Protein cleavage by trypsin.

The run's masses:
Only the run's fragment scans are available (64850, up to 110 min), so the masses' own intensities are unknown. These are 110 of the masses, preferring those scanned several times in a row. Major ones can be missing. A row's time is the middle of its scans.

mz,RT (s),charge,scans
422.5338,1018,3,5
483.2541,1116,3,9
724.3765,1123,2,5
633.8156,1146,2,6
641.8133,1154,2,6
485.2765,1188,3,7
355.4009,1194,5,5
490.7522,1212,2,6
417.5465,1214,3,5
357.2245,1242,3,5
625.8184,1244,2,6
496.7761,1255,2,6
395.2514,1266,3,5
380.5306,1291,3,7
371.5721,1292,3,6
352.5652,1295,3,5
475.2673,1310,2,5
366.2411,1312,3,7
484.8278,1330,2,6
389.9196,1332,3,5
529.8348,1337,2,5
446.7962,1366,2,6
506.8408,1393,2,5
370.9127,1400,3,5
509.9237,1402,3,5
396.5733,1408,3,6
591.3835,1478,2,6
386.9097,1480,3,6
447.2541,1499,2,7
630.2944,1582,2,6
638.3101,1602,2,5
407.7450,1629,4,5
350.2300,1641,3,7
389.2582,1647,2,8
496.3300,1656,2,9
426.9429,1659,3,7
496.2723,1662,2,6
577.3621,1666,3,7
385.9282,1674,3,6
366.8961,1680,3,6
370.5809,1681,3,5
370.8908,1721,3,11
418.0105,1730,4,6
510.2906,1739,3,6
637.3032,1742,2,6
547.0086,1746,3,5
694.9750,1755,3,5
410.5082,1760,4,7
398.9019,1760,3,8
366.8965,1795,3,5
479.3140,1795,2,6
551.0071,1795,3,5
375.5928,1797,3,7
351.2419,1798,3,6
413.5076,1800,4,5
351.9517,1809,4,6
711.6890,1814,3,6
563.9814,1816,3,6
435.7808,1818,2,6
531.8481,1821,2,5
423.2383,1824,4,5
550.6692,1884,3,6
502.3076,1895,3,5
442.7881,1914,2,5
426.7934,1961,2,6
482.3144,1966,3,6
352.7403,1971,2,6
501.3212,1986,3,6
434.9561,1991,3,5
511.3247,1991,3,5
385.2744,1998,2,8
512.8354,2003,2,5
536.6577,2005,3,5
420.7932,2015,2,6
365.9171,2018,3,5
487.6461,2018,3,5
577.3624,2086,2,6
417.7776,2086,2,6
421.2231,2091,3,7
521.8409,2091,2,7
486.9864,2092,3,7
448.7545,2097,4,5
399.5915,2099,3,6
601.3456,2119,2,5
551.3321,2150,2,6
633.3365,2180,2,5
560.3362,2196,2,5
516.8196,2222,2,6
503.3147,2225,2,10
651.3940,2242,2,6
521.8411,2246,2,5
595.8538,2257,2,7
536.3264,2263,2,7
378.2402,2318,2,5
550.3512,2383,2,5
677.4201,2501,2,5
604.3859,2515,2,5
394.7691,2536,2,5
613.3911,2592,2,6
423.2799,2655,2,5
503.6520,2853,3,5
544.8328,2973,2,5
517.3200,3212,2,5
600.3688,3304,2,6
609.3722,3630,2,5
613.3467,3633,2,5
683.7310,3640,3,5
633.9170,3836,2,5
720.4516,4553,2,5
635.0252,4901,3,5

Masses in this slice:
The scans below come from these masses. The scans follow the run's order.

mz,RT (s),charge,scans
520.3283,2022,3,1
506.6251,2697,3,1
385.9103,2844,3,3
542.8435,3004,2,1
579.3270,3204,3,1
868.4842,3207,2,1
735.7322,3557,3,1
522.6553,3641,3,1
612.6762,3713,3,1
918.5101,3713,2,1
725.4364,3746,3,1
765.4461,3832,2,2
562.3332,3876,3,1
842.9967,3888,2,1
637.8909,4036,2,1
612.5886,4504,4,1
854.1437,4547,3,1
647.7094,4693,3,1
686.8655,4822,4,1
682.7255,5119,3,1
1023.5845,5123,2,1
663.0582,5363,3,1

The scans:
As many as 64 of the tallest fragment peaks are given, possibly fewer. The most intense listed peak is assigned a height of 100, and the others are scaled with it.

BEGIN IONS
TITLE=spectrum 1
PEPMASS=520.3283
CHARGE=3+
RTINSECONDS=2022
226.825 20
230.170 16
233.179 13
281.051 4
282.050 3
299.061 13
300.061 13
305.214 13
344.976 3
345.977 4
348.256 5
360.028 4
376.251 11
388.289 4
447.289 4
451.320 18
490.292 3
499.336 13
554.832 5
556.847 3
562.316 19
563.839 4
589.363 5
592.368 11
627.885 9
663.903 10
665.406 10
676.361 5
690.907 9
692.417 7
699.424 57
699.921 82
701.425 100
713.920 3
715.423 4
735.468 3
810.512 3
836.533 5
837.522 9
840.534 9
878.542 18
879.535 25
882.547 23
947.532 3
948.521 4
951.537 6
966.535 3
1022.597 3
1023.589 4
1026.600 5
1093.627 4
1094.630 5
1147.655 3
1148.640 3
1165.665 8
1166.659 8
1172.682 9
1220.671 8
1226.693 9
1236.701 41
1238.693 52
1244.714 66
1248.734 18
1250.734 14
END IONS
Peptide matches: {"[TMTpro]-AAS[Formyl]GGK[TMTpro]K[TMTpro]": 0.40}
Fragment ions:
- 305.214: intact tag
- 348.256: a1
- 376.251: b1
- 447.289: b2
- 451.320: y1
- 499.336: y4++
- 554.832: b6++
- 556.847: y5++
- 562.316: b3
- 592.368: y6++
- 676.361: b5

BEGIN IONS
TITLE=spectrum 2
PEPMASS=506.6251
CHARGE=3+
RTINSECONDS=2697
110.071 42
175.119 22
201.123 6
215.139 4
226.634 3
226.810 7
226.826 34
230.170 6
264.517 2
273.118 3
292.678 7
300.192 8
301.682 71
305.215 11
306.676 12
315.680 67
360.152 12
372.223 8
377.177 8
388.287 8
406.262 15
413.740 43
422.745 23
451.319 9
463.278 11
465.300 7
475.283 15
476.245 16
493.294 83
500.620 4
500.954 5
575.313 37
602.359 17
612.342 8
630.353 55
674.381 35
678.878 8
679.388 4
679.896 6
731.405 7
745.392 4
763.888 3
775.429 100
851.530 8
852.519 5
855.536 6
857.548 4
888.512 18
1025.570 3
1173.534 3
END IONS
Peptide matches: {"[TMTpro]-TSHITVVVSDR": 0.99}
Fragment ions:
- 110.071: H immonium
- 175.119: y1
- 201.123: int TV
- 215.139: int IT
- 273.118: y2-NH3
- 300.192: int TVV
- 305.215: intact tag
- 306.676: b3-H2O++
- 315.680: b3++
- 360.152: y3-NH3
- 372.223: b4++
- 377.177: y3
- 406.262: b1
- 413.740: b5-H2O++
- 422.745: b5++
- 463.278: b6-H2O++
- 465.300: a2
- 475.283: b2-H2O
- 476.245: y4
- 493.294: b2
- 500.620: precursor-H2O+++
- 500.954: precursor-H2O+++ iso1
- 575.313: y5
- 602.359: a3
- 612.342: b3-H2O
- 630.353: b3
- 674.381: y6
- 775.429: y7
- 888.512: y8
- 1025.570: y9

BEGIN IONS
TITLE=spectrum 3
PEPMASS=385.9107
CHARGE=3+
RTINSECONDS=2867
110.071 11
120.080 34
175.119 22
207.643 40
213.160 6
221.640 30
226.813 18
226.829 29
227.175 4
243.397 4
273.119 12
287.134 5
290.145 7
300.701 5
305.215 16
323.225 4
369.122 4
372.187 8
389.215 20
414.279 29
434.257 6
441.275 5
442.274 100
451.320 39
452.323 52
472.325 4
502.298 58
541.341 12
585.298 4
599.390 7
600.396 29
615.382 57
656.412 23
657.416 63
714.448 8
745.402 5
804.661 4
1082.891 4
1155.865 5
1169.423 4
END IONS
Peptide matches: {"[TMTpro]-HVLLVDR": 0.99}
Fragment ions:
- 110.071: H immonium
- 175.119: y1
- 213.160: int VL
- 221.640: b1++
- 227.175: int LL
- 273.119: y2-NH3
- 290.145: y2
- 305.215: intact tag
- 372.187: y3-NH3
- 389.215: y3
- 414.279: a1
- 442.274: b1
- 502.298: y4
- 541.341: b2
- 615.382: y5
- 714.448: y6

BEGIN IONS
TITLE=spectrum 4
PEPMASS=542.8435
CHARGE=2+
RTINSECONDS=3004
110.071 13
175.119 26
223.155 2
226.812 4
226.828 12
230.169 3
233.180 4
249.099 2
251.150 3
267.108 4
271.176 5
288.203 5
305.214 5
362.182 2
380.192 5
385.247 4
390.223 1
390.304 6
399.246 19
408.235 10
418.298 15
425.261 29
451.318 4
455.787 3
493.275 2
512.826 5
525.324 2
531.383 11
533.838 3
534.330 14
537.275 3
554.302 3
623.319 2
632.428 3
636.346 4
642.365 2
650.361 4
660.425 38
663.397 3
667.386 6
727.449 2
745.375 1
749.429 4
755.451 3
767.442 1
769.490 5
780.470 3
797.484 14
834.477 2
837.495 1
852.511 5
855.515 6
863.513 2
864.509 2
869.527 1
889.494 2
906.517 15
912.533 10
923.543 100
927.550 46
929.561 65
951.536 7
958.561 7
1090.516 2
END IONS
Peptide matches: {"[TMTpro]-LPGAGPLR": 0.25}
Fragment ions:
- 175.119: y1
- 271.176: y2-NH3
- 288.203: y2
- 305.214: intact tag
- 390.304: a1
- 418.298: b1
- 533.838: precursor-H2O++
- 534.330: precursor-NH3++
- 650.361: y7-NH3
- 667.386: y7
- 769.490: a6
- 797.484: b6

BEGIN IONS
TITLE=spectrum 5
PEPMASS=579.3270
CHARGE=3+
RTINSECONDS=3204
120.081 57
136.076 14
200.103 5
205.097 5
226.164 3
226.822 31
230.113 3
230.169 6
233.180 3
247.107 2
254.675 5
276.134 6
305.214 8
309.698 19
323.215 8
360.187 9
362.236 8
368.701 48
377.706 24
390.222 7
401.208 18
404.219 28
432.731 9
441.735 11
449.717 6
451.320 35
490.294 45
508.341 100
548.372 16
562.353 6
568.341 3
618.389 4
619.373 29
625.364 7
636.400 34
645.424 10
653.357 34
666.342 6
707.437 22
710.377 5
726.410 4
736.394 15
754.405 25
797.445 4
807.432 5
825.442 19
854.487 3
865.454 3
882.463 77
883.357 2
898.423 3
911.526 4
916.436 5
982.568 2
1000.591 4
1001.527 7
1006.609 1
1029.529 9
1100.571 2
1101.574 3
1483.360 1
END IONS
Peptide matches: {"[TMTpro]-GQYTAGFAQGK[TMTpro]": 0.99}
Fragment ions:
- 120.081: F immonium
- 136.076: Y immonium
- 200.103: int AQ
- 205.097: int GF
- 226.164: y1++
- 230.113: int TAG
- 254.675: y2++
- 276.134: int AGF
- 305.214: intact tag
- 362.236: b1
- 451.320: y1
- 490.294: b2
- 508.341: y2
- 618.389: y3-H2O
- 619.373: y3-NH3
- 625.364: a3
- 636.400: y3
- 653.357: b3
- 707.437: y4
- 726.410: a4
- 736.394: b4-H2O
- 754.405: b4
- 797.445: a5
- 807.432: b5-H2O
- 825.442: b5
- 882.463: b6
- 911.526: y6
- 982.568: y7
- 1029.529: b7
- 1100.571: b8

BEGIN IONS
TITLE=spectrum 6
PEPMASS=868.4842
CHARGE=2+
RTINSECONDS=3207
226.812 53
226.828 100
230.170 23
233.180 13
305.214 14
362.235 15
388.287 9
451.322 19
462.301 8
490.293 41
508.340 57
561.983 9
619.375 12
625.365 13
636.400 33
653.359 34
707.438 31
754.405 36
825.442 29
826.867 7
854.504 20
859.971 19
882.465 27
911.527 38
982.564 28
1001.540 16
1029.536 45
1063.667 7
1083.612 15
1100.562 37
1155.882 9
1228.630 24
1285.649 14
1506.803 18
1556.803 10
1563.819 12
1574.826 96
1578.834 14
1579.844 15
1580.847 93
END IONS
The same neutral mass as scan 5, in a different charge state and at about the same time. The peaks in common include that scan's b7, b8, y1, y2, y3, y4, y6 and y7.
Peptide matches: {"[TMTpro]-GQYTAGFAQGK[TMTpro]": 0.99}
Fragment ions:
- 305.214: intact tag
- 362.235: b1
- 451.322: y1
- 462.301: a2
- 490.293: b2
- 508.340: y2
- 619.375: y3-NH3
- 625.365: a3
- 636.400: y3
- 653.359: b3
- 707.438: y4
- 754.405: b4
- 825.442: b5
- 854.504: y5
- 859.971: precursor-NH3++
- 882.465: b6
- 911.527: y6
- 982.564: y7
- 1001.540: a7
- 1029.536: b7
- 1083.612: y8
- 1100.562: b8
- 1228.630: b9
- 1285.649: b10

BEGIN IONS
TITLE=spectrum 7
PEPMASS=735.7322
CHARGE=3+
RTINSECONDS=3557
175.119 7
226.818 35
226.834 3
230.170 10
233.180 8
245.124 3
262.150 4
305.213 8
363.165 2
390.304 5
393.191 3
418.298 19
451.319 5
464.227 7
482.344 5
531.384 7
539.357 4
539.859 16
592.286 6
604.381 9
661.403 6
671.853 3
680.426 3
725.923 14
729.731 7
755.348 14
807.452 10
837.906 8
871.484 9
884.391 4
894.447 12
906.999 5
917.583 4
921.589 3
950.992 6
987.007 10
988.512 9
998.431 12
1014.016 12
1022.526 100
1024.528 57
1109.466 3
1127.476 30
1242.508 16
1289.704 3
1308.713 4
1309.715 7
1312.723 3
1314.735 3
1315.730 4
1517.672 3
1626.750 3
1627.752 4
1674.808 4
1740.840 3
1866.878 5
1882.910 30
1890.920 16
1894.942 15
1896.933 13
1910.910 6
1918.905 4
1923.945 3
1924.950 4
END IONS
Peptide matches: {"[TMTpro]-LLK[TMTpro]DENEYQAMSR": 0.99}
Fragment ions:
- 175.119: y1
- 245.124: y2-NH3
- 262.150: y2
- 305.213: intact tag
- 363.165: int YQA
- 390.304: a1
- 393.191: y3
- 418.298: b1
- 464.227: y4
- 482.344: b3++
- 531.384: b2
- 539.859: b4++
- 592.286: y5
- 604.381: b5++
- 661.403: b6++
- 725.923: b7++
- 729.731: precursor-H2O+++
- 755.348: y6
- 807.452: b8++
- 837.906: y11++
- 871.484: b9++
- 884.391: y7
- 894.447: y12++
- 906.999: b10++
- 998.431: y8
- 1109.466: y9-H2O
- 1127.476: y9
- 1242.508: y10
- 1674.808: y11

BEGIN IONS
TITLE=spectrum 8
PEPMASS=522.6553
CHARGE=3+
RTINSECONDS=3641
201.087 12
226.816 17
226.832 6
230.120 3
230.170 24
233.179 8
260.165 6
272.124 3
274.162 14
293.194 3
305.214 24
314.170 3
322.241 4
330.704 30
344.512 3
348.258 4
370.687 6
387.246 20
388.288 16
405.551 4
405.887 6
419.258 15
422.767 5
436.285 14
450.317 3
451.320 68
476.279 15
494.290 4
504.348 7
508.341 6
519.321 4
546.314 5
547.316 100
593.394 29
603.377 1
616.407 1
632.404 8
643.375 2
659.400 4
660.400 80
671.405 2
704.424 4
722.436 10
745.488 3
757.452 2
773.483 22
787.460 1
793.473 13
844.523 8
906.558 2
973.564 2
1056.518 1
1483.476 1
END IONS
Peptide matches: {"[TMTpro]-NQLLAEAAK[TMTpro]": 0.99}
Fragment ions:
- 201.087: int AE
- 272.124: int AEA
- 305.214: intact tag
- 314.170: int LAE
- 419.258: b1
- 451.320: y1
- 504.348: y2-H2O
- 519.321: a2
- 547.316: b2
- 593.394: y3
- 632.404: a3
- 643.375: b3-NH3
- 660.400: b3
- 704.424: y4-H2O
- 722.436: y4
- 745.488: a4
- 773.483: b4
- 793.473: y5
- 844.523: b5
- 906.558: y6
- 973.564: b6

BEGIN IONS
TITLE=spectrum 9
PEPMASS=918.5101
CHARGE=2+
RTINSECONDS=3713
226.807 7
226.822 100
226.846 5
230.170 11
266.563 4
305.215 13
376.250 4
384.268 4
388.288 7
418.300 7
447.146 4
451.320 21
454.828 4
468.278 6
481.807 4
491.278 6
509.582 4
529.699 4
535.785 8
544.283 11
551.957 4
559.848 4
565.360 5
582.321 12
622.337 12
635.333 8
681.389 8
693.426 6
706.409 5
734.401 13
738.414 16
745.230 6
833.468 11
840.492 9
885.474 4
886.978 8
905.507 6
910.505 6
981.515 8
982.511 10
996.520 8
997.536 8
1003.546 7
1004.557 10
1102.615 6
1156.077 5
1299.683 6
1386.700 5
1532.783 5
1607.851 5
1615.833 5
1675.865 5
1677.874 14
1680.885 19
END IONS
Peptide matches: {"[TMTpro]-ADGSVVYFQNK[TMTpro]": 0.99}
Fragment ions:
- 305.215: intact tag
- 376.250: b1
- 451.320: y1
- 491.278: b2
- 565.360: y2
- 635.333: b4
- 693.426: y3
- 706.409: a5
- 734.401: b5
- 833.468: b6
- 840.492: y4
- 996.520: b7
- 1003.546: y5
- 1102.615: y6

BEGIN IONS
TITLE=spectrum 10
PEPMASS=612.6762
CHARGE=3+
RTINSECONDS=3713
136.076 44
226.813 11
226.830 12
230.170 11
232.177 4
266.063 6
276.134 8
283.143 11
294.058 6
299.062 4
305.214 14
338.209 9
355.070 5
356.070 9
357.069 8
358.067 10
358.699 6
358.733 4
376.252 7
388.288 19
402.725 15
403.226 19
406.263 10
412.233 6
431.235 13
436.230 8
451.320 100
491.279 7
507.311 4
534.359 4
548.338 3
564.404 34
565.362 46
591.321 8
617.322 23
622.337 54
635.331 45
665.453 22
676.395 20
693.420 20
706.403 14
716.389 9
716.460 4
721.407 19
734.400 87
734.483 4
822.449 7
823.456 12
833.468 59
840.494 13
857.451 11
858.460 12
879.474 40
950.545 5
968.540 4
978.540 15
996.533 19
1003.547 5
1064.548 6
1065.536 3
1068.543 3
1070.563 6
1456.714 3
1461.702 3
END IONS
Same neutral mass as scan 9, in a different charge state and at about the same time. The peaks in common include scan 9's b5, b6, b7, y1, y2, y3, y4 and y5.
Peptide matches: {"[TMTpro]-ADGSVVYFQNK[TMTpro]": 0.99}
Fragment ions:
- 136.076: Y immonium
- 276.134: int FQ
- 305.214: intact tag
- 376.252: b1
- 412.233: y4-NH3++
- 451.320: y1
- 491.279: b2
- 548.338: y2-NH3
- 565.362: y2
- 617.322: b4-H2O
- 635.331: b4
- 676.395: y3-NH3
- 693.420: y3
- 706.403: a5
- 716.389: b5-H2O
- 734.400: b5
- 823.456: y4-NH3
- 833.468: b6
- 840.494: y4
- 968.540: a7
- 996.533: b7
- 1003.547: y5

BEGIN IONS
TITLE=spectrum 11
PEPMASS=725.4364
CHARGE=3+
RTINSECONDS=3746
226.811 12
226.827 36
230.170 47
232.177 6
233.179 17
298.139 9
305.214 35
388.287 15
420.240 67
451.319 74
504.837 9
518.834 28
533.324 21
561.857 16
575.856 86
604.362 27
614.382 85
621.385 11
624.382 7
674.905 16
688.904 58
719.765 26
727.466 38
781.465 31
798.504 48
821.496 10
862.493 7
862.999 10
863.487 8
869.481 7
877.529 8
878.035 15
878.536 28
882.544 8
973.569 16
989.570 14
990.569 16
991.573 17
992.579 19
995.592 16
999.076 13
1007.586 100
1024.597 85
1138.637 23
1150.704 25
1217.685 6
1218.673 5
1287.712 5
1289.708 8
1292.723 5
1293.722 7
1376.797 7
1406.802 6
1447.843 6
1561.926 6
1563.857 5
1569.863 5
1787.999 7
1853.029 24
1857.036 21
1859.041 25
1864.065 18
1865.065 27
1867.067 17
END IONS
Peptide matches: {"[TMTpro]-DLAK[TMTpro]NPEALYK[TMTpro]": 0.99}
Fragment ions:
- 298.139: int PEA
- 305.214: intact tag
- 420.240: b1
- 451.319: y1
- 518.834: b4++
- 533.324: b2
- 575.856: b5++
- 604.362: b3
- 614.382: y2
- 624.382: b6++
- 688.904: b7++
- 719.765: precursor-NH3+++
- 727.466: y3
- 798.504: y4
- 821.496: y9++
- 862.493: b10++
- 862.999: b10++ iso1
- 878.035: y10++
- 878.536: y10++ iso1
- 1024.597: y6
- 1138.637: y7
- 1150.704: b5
- 1376.797: b7
- 1447.843: b8

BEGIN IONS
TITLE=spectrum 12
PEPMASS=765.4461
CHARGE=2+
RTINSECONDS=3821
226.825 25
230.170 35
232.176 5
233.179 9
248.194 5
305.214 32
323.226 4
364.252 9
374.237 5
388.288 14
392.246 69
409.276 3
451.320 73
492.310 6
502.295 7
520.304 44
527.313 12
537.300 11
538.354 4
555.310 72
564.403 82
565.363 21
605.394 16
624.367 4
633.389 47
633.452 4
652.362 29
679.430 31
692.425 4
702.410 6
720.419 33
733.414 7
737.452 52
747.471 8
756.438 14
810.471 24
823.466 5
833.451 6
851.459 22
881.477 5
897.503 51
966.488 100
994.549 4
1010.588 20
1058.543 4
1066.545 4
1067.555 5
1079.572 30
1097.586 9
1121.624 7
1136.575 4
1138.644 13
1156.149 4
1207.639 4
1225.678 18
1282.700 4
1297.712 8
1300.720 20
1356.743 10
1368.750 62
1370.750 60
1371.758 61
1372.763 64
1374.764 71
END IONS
Peptide matches: {"[TMTpro]-SQLSMDLK[TMTpro]": 0.99}
Fragment ions:
- 305.214: intact tag
- 364.252: a1
- 392.246: b1
- 451.320: y1
- 492.310: a2
- 502.295: b2-H2O
- 520.304: b2
- 564.403: y2
- 605.394: a3
- 633.389: b3
- 679.430: y3
- 692.425: a4
- 702.410: b4-H2O
- 720.419: b4
- 756.438: precursor-H2O++
- 810.471: y4
- 823.466: a5
- 833.451: b5-H2O
- 851.459: b5
- 897.503: y5
- 966.488: b6
- 1010.588: y6
- 1079.572: b7
- 1121.624: y7-NH3
- 1138.644: y7

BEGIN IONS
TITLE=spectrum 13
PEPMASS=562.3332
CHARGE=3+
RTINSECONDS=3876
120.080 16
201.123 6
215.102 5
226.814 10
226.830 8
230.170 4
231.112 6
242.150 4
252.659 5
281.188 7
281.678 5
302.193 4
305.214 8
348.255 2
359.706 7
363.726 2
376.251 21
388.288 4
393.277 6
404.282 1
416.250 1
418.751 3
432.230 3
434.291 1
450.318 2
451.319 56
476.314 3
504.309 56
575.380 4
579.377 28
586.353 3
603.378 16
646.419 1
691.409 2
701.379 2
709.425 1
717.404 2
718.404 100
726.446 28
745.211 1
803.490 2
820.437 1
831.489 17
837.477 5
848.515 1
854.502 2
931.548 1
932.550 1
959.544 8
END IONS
Peptide matches: {"[TMTpro]-AQVDLQFQK[TMTpro]": 0.99}
Fragment ions:
- 120.080: F immonium
- 215.102: int VD
- 242.150: int LQ
- 281.678: y2-NH3++
- 305.214: intact tag
- 348.255: a1
- 363.726: y3++
- 376.251: b1
- 434.291: y1-NH3
- 451.319: y1
- 476.314: a2
- 504.309: b2
- 575.380: a3
- 579.377: y2
- 586.353: b3-NH3
- 603.378: b3
- 701.379: b4-NH3
- 709.425: y3-NH3
- 718.404: b4
- 726.446: y3
- 803.490: a5
- 831.489: b5
- 837.477: y4-NH3
- 854.502: y4
- 931.548: a6
- 959.544: b6

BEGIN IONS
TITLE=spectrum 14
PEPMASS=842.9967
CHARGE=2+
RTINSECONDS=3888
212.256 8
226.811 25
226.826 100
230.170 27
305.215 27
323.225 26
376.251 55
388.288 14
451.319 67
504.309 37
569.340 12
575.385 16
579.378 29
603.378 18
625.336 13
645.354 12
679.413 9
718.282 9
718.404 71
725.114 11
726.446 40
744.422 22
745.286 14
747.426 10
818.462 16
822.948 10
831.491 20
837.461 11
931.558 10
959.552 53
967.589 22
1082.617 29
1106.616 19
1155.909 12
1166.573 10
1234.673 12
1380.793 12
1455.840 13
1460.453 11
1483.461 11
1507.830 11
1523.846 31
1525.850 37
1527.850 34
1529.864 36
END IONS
The same neutral mass as scan 13, in a different charge state and at about the same time. Recurring here: scan 13's b2, b3, b4, b5, b6, y1, y2 and y3.
Peptide matches: {"[TMTpro]-AQVDLQFQK[TMTpro]": 0.99}
Fragment ions:
- 305.215: intact tag
- 376.251: b1
- 451.319: y1
- 504.309: b2
- 575.385: a3
- 579.378: y2
- 603.378: b3
- 718.404: b4
- 726.446: y3
- 831.491: b5
- 931.558: a6
- 959.552: b6
- 967.589: y5
- 1082.617: y6
- 1106.616: b7
- 1234.673: b8

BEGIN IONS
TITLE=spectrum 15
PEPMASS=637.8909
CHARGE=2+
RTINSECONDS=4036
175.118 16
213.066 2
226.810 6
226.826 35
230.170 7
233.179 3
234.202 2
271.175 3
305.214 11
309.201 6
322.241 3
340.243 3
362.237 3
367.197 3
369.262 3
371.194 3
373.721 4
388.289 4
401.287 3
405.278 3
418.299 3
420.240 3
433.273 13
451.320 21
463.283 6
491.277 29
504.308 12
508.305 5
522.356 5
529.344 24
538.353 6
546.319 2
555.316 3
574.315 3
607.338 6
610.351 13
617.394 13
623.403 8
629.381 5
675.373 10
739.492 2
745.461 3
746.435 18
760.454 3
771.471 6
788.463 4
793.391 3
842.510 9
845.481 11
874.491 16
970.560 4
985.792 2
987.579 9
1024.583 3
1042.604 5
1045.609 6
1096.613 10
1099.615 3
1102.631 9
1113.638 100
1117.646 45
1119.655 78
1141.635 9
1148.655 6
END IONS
Peptide matches: {"[TMTpro]-QAIEQLIR": 0.99}
Fragment ions:
- 175.118: y1
- 271.175: y2-NH3
- 305.214: intact tag
- 371.194: int IEQ
- 401.287: y3
- 405.278: a1
- 433.273: b1
- 504.308: b2
- 529.344: y4
- 617.394: b3
- 629.381: precursor-NH3++
- 746.435: b4
- 771.471: y6
- 842.510: y7
- 874.491: b5
- 970.560: b6-NH3
- 987.579: b6

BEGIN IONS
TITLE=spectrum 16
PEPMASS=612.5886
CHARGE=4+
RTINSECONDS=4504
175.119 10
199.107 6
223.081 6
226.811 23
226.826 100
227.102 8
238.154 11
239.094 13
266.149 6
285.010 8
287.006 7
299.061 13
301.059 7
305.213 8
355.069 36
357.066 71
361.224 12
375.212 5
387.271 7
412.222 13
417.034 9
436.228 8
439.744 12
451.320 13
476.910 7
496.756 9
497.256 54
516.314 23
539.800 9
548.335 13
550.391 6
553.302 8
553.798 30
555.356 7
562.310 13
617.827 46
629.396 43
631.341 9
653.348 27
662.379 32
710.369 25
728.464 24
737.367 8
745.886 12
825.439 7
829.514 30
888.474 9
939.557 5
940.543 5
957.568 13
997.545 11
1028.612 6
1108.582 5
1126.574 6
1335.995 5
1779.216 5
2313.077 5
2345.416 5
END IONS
Peptide matches: {"[TMTpro]-LHGHEDLQANAQTVLEVLR": 0.99}
Fragment ions:
- 175.119: y1
- 305.213: intact tag
- 387.271: y3
- 412.222: b8+++
- 439.744: b5++
- 497.256: b6++
- 516.314: y4
- 553.798: b7++
- 555.356: b2
- 617.827: b8++
- 629.396: y5
- 653.348: b9++
- 662.379: y12-H2O++
- 710.369: b10++
- 728.464: y6
- 737.367: b11-NH3++
- 745.886: b11++
- 829.514: y7
- 939.557: y8-H2O
- 940.543: y8-NH3
- 957.568: y8
- 1028.612: y9

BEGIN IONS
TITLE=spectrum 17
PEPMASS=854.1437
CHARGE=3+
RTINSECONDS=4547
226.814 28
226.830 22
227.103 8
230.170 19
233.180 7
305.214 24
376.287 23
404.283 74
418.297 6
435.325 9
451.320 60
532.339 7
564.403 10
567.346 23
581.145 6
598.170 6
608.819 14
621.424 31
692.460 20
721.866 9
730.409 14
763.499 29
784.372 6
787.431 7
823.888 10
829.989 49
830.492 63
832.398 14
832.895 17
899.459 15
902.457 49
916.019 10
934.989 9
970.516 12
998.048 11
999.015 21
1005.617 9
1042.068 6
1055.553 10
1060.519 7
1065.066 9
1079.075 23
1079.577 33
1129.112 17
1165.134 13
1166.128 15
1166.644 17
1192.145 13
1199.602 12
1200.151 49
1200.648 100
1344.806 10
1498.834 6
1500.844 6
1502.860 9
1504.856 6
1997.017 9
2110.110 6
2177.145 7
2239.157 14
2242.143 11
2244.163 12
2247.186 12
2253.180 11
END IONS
Peptide matches: {"[TMTpro]-VYYGDASRPEILEAAGIK[TMTpro]": 0.99}
Fragment ions:
- 227.103: int PE
- 305.214: intact tag
- 376.287: a1
- 404.283: b1
- 451.320: y1
- 564.403: y2
- 567.346: b2
- 608.819: b8++
- 621.424: y3
- 692.460: y4
- 721.866: b10++
- 730.409: b3
- 763.499: y5
- 787.431: b4
- 829.989: y13++
- 830.492: y13++ iso1
- 902.457: b5
- 916.019: y15++
- 934.989: b14++
- 970.516: b15++
- 999.015: b16++
- 1005.617: y7
- 1055.553: b17++
- 1060.519: b7
- 1079.075: y17++
- 1079.577: y17++ iso1
- 1199.602: b8-NH3
- 1344.806: y10
- 1997.017: b16
- 2110.110: b17

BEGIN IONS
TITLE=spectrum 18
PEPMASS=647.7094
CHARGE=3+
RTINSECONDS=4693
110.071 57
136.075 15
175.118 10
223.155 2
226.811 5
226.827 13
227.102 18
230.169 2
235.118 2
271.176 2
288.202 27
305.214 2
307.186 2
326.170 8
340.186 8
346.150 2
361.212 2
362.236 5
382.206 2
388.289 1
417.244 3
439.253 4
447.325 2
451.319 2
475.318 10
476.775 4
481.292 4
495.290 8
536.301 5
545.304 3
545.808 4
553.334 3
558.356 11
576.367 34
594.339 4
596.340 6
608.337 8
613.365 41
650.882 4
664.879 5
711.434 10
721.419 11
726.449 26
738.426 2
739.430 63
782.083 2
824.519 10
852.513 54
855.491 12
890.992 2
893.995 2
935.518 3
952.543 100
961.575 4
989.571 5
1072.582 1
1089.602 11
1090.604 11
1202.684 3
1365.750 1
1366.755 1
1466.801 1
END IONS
Peptide matches: {"[TMTpro]-GLTYLHPEIPVEIR": 0.99}
Fragment ions:
- 110.071: H immonium
- 136.075: Y immonium
- 175.118: y1
- 227.102: int PE
- 235.118: int HP
- 271.176: y2-NH3
- 288.202: y2
- 305.214: intact tag
- 307.186: y5++
- 326.170: int PVE
- 340.186: int PEI
- 362.236: b1
- 417.244: y3
- 439.253: int EIPV
- 447.325: a2
- 475.318: b2
- 476.775: y8++
- 495.290: b6++
- 536.301: y9-H2O++
- 545.304: y9++
- 545.808: y9++ iso1
- 558.356: b3-H2O
- 576.367: b3
- 596.340: y5-NH3
- 608.337: b8++
- 613.365: y5
- 664.879: b9++
- 711.434: a4
- 721.419: b4-H2O
- 726.449: y6
- 739.430: b4
- 824.519: a5
- 852.513: b5
- 855.491: y7
- 935.518: y8-NH3
- 952.543: y8
- 961.575: a6
- 989.571: b6
- 1072.582: y9-NH3
- 1089.602: y9
- 1090.604: y9 iso1
- 1202.684: y10
- 1365.750: y11
- 1366.755: y11 iso1
- 1466.801: y12

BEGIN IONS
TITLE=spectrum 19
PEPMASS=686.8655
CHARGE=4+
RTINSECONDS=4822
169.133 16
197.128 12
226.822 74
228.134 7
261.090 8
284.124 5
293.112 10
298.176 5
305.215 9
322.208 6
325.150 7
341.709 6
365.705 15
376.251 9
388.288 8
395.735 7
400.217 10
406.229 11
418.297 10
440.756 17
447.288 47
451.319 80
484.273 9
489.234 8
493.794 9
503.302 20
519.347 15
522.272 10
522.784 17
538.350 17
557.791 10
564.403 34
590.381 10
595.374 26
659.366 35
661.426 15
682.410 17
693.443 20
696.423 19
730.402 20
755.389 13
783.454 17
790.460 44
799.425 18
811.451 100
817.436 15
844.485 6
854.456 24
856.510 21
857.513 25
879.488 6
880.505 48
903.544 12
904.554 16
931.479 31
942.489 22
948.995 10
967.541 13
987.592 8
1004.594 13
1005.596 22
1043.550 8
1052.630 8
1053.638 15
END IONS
Peptide matches: {"[TMTpro]-AAPDASNISFMEVNLPSTGSK[TMTpro]": 0.99}
Fragment ions:
- 284.124: int APD
- 298.176: int LPS
- 305.215: intact tag
- 376.251: b1
- 440.756: y6++
- 447.288: b2
- 451.319: y1
- 538.350: y2
- 595.374: y3
- 659.366: b4
- 696.423: y4
- 730.402: b5
- 783.454: y5
- 799.425: b6-H2O
- 817.436: b6
- 880.505: y6
- 931.479: b7
- 1043.550: y17++
Probably co-isolated: [TMTpro]-IATAEITPVYEIK[TMTpro], 3+, precursor 686.08. Ions: y2 564.403, b3 590.381, y3 693.443, b5 790.460, y4 856.510, b6 903.544, b7 1004.594, y6 1052.630

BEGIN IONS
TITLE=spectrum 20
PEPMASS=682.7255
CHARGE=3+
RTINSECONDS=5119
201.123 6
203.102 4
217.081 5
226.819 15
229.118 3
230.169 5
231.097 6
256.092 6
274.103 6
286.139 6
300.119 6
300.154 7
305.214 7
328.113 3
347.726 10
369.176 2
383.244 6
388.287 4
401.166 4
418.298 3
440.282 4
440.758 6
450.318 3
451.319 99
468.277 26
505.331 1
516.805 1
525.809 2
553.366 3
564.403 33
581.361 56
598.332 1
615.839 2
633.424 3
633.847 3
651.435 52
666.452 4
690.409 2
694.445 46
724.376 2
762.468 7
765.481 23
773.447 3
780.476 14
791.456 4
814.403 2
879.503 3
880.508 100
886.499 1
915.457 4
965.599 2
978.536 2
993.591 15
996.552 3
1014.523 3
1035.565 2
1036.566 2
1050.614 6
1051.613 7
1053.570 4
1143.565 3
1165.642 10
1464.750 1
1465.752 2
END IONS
Peptide matches: {"[TMTpro]-YLLADLGDTESLK[TMTpro]": 0.99}
Fragment ions:
- 201.123: int SL
- 203.102: int TE-CO
- 217.081: int DT
- 229.118: int DL
- 231.097: int TE
- 256.092: int GDT-H2O
- 274.103: int GDT
- 286.139: int DLG
- 300.154: int LAD
- 305.214: intact tag
- 401.166: int DLGD
- 440.282: a1
- 451.319: y1
- 468.277: b1
- 553.366: a2
- 564.403: y2
- 581.361: b2
- 633.424: y3-H2O
- 651.435: y3
- 666.452: a3
- 694.445: b3
- 762.468: y4-H2O
- 765.481: b4
- 780.476: y4
- 880.508: b5
- 965.599: a6
- 978.536: y6-H2O
- 993.591: b6
- 996.552: y6
- 1035.565: y7-H2O
- 1036.566: y7-H2O iso1
- 1050.614: b7
- 1051.613: b7 iso1
- 1053.570: y7
- 1165.642: b8
- 1464.750: b11-H2O
- 1465.752: b11-H2O iso1

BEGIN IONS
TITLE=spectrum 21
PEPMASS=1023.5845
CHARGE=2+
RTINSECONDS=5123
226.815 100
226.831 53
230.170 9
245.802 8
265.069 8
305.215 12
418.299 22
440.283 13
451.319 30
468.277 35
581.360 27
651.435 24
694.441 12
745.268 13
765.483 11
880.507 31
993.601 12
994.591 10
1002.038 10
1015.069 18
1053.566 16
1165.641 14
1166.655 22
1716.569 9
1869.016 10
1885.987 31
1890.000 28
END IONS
Same neutral mass as scan 20, in a different charge state and at about the same time. The peaks in common include scan 20's b3, b4, b5, b6, b8, y1, y3 and y7.
Peptide matches: {"[TMTpro]-YLLADLGDTESLK[TMTpro]": 0.99}
Fragment ions:
- 305.215: intact tag
- 440.283: a1
- 451.319: y1
- 468.277: b1
- 581.360: b2
- 651.435: y3
- 694.441: b3
- 765.483: b4
- 880.507: b5
- 993.601: b6
- 1015.069: precursor-NH3++
- 1053.566: y7
- 1165.641: b8
- 1166.655: y8

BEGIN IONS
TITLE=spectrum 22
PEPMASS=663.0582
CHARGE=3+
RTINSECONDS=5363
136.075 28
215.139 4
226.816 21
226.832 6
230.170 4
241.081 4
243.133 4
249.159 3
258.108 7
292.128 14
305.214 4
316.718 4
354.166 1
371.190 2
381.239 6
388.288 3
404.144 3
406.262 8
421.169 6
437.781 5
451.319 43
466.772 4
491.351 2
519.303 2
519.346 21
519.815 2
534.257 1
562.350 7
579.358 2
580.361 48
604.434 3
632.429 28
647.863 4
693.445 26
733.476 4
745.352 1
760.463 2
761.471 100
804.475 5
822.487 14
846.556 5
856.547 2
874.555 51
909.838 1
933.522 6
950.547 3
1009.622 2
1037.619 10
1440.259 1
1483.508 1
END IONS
Peptide matches: {"[TMTpro]-TLIEIYQELEK[TMTpro]": 0.99}
Fragment ions:
- 136.075: Y immonium
- 215.139: int IE-CO
- 243.133: int IE
- 258.108: int QE
- 292.128: int YQ
- 305.214: intact tag
- 371.190: int QEL
- 406.262: b1
- 421.169: int YQE
- 451.319: y1
- 466.772: y5-H2O++
- 491.351: a2
- 519.346: b2
- 534.257: int EIYQ
- 562.350: y2-H2O
- 580.361: y2
- 604.434: a3
- 632.429: b3
- 693.445: y3
- 733.476: a4
- 761.471: b4
- 804.475: y4-H2O
- 822.487: y4
- 846.556: a5
- 856.547: b5-H2O
- 874.555: b5
- 933.522: y5-NH3
- 950.547: y5
- 1009.622: a6
- 1037.619: b6

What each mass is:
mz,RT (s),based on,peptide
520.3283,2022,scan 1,[TMTpro]-AAS[Formyl]GGK[TMTpro]K[TMTpro] (only a guess)
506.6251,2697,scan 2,[TMTpro]-TSHITVVVSDR
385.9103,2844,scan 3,[TMTpro]-HVLLVDR
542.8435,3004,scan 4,[TMTpro]-LPGAGPLR (only a guess)
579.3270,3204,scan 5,[TMTpro]-GQYTAGFAQGK[TMTpro]
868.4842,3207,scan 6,[TMTpro]-GQYTAGFAQGK[TMTpro]
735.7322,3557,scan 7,[TMTpro]-LLK[TMTpro]DENEYQAMSR
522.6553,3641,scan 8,[TMTpro]-NQLLAEAAK[TMTpro]
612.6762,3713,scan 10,[TMTpro]-ADGSVVYFQNK[TMTpro]
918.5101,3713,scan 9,[TMTpro]-ADGSVVYFQNK[TMTpro]
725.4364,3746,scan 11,[TMTpro]-DLAK[TMTpro]NPEALYK[TMTpro]
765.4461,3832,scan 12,[TMTpro]-SQLSMDLK[TMTpro]
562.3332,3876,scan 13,[TMTpro]-AQVDLQFQK[TMTpro]
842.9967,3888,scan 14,[TMTpro]-AQVDLQFQK[TMTpro]
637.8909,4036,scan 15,[TMTpro]-QAIEQLIR
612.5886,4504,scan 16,[TMTpro]-LHGHEDLQANAQTVLEVLR
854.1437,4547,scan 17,[TMTpro]-VYYGDASRPEILEAAGIK[TMTpro]
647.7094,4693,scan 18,[TMTpro]-GLTYLHPEIPVEIR
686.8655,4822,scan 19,[TMTpro]-AAPDASNISFMEVNLPSTGSK[TMTpro]
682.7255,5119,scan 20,[TMTpro]-YLLADLGDTESLK[TMTpro]
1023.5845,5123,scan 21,[TMTpro]-YLLADLGDTESLK[TMTpro]
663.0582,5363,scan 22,[TMTpro]-TLIEIYQELEK[TMTpro]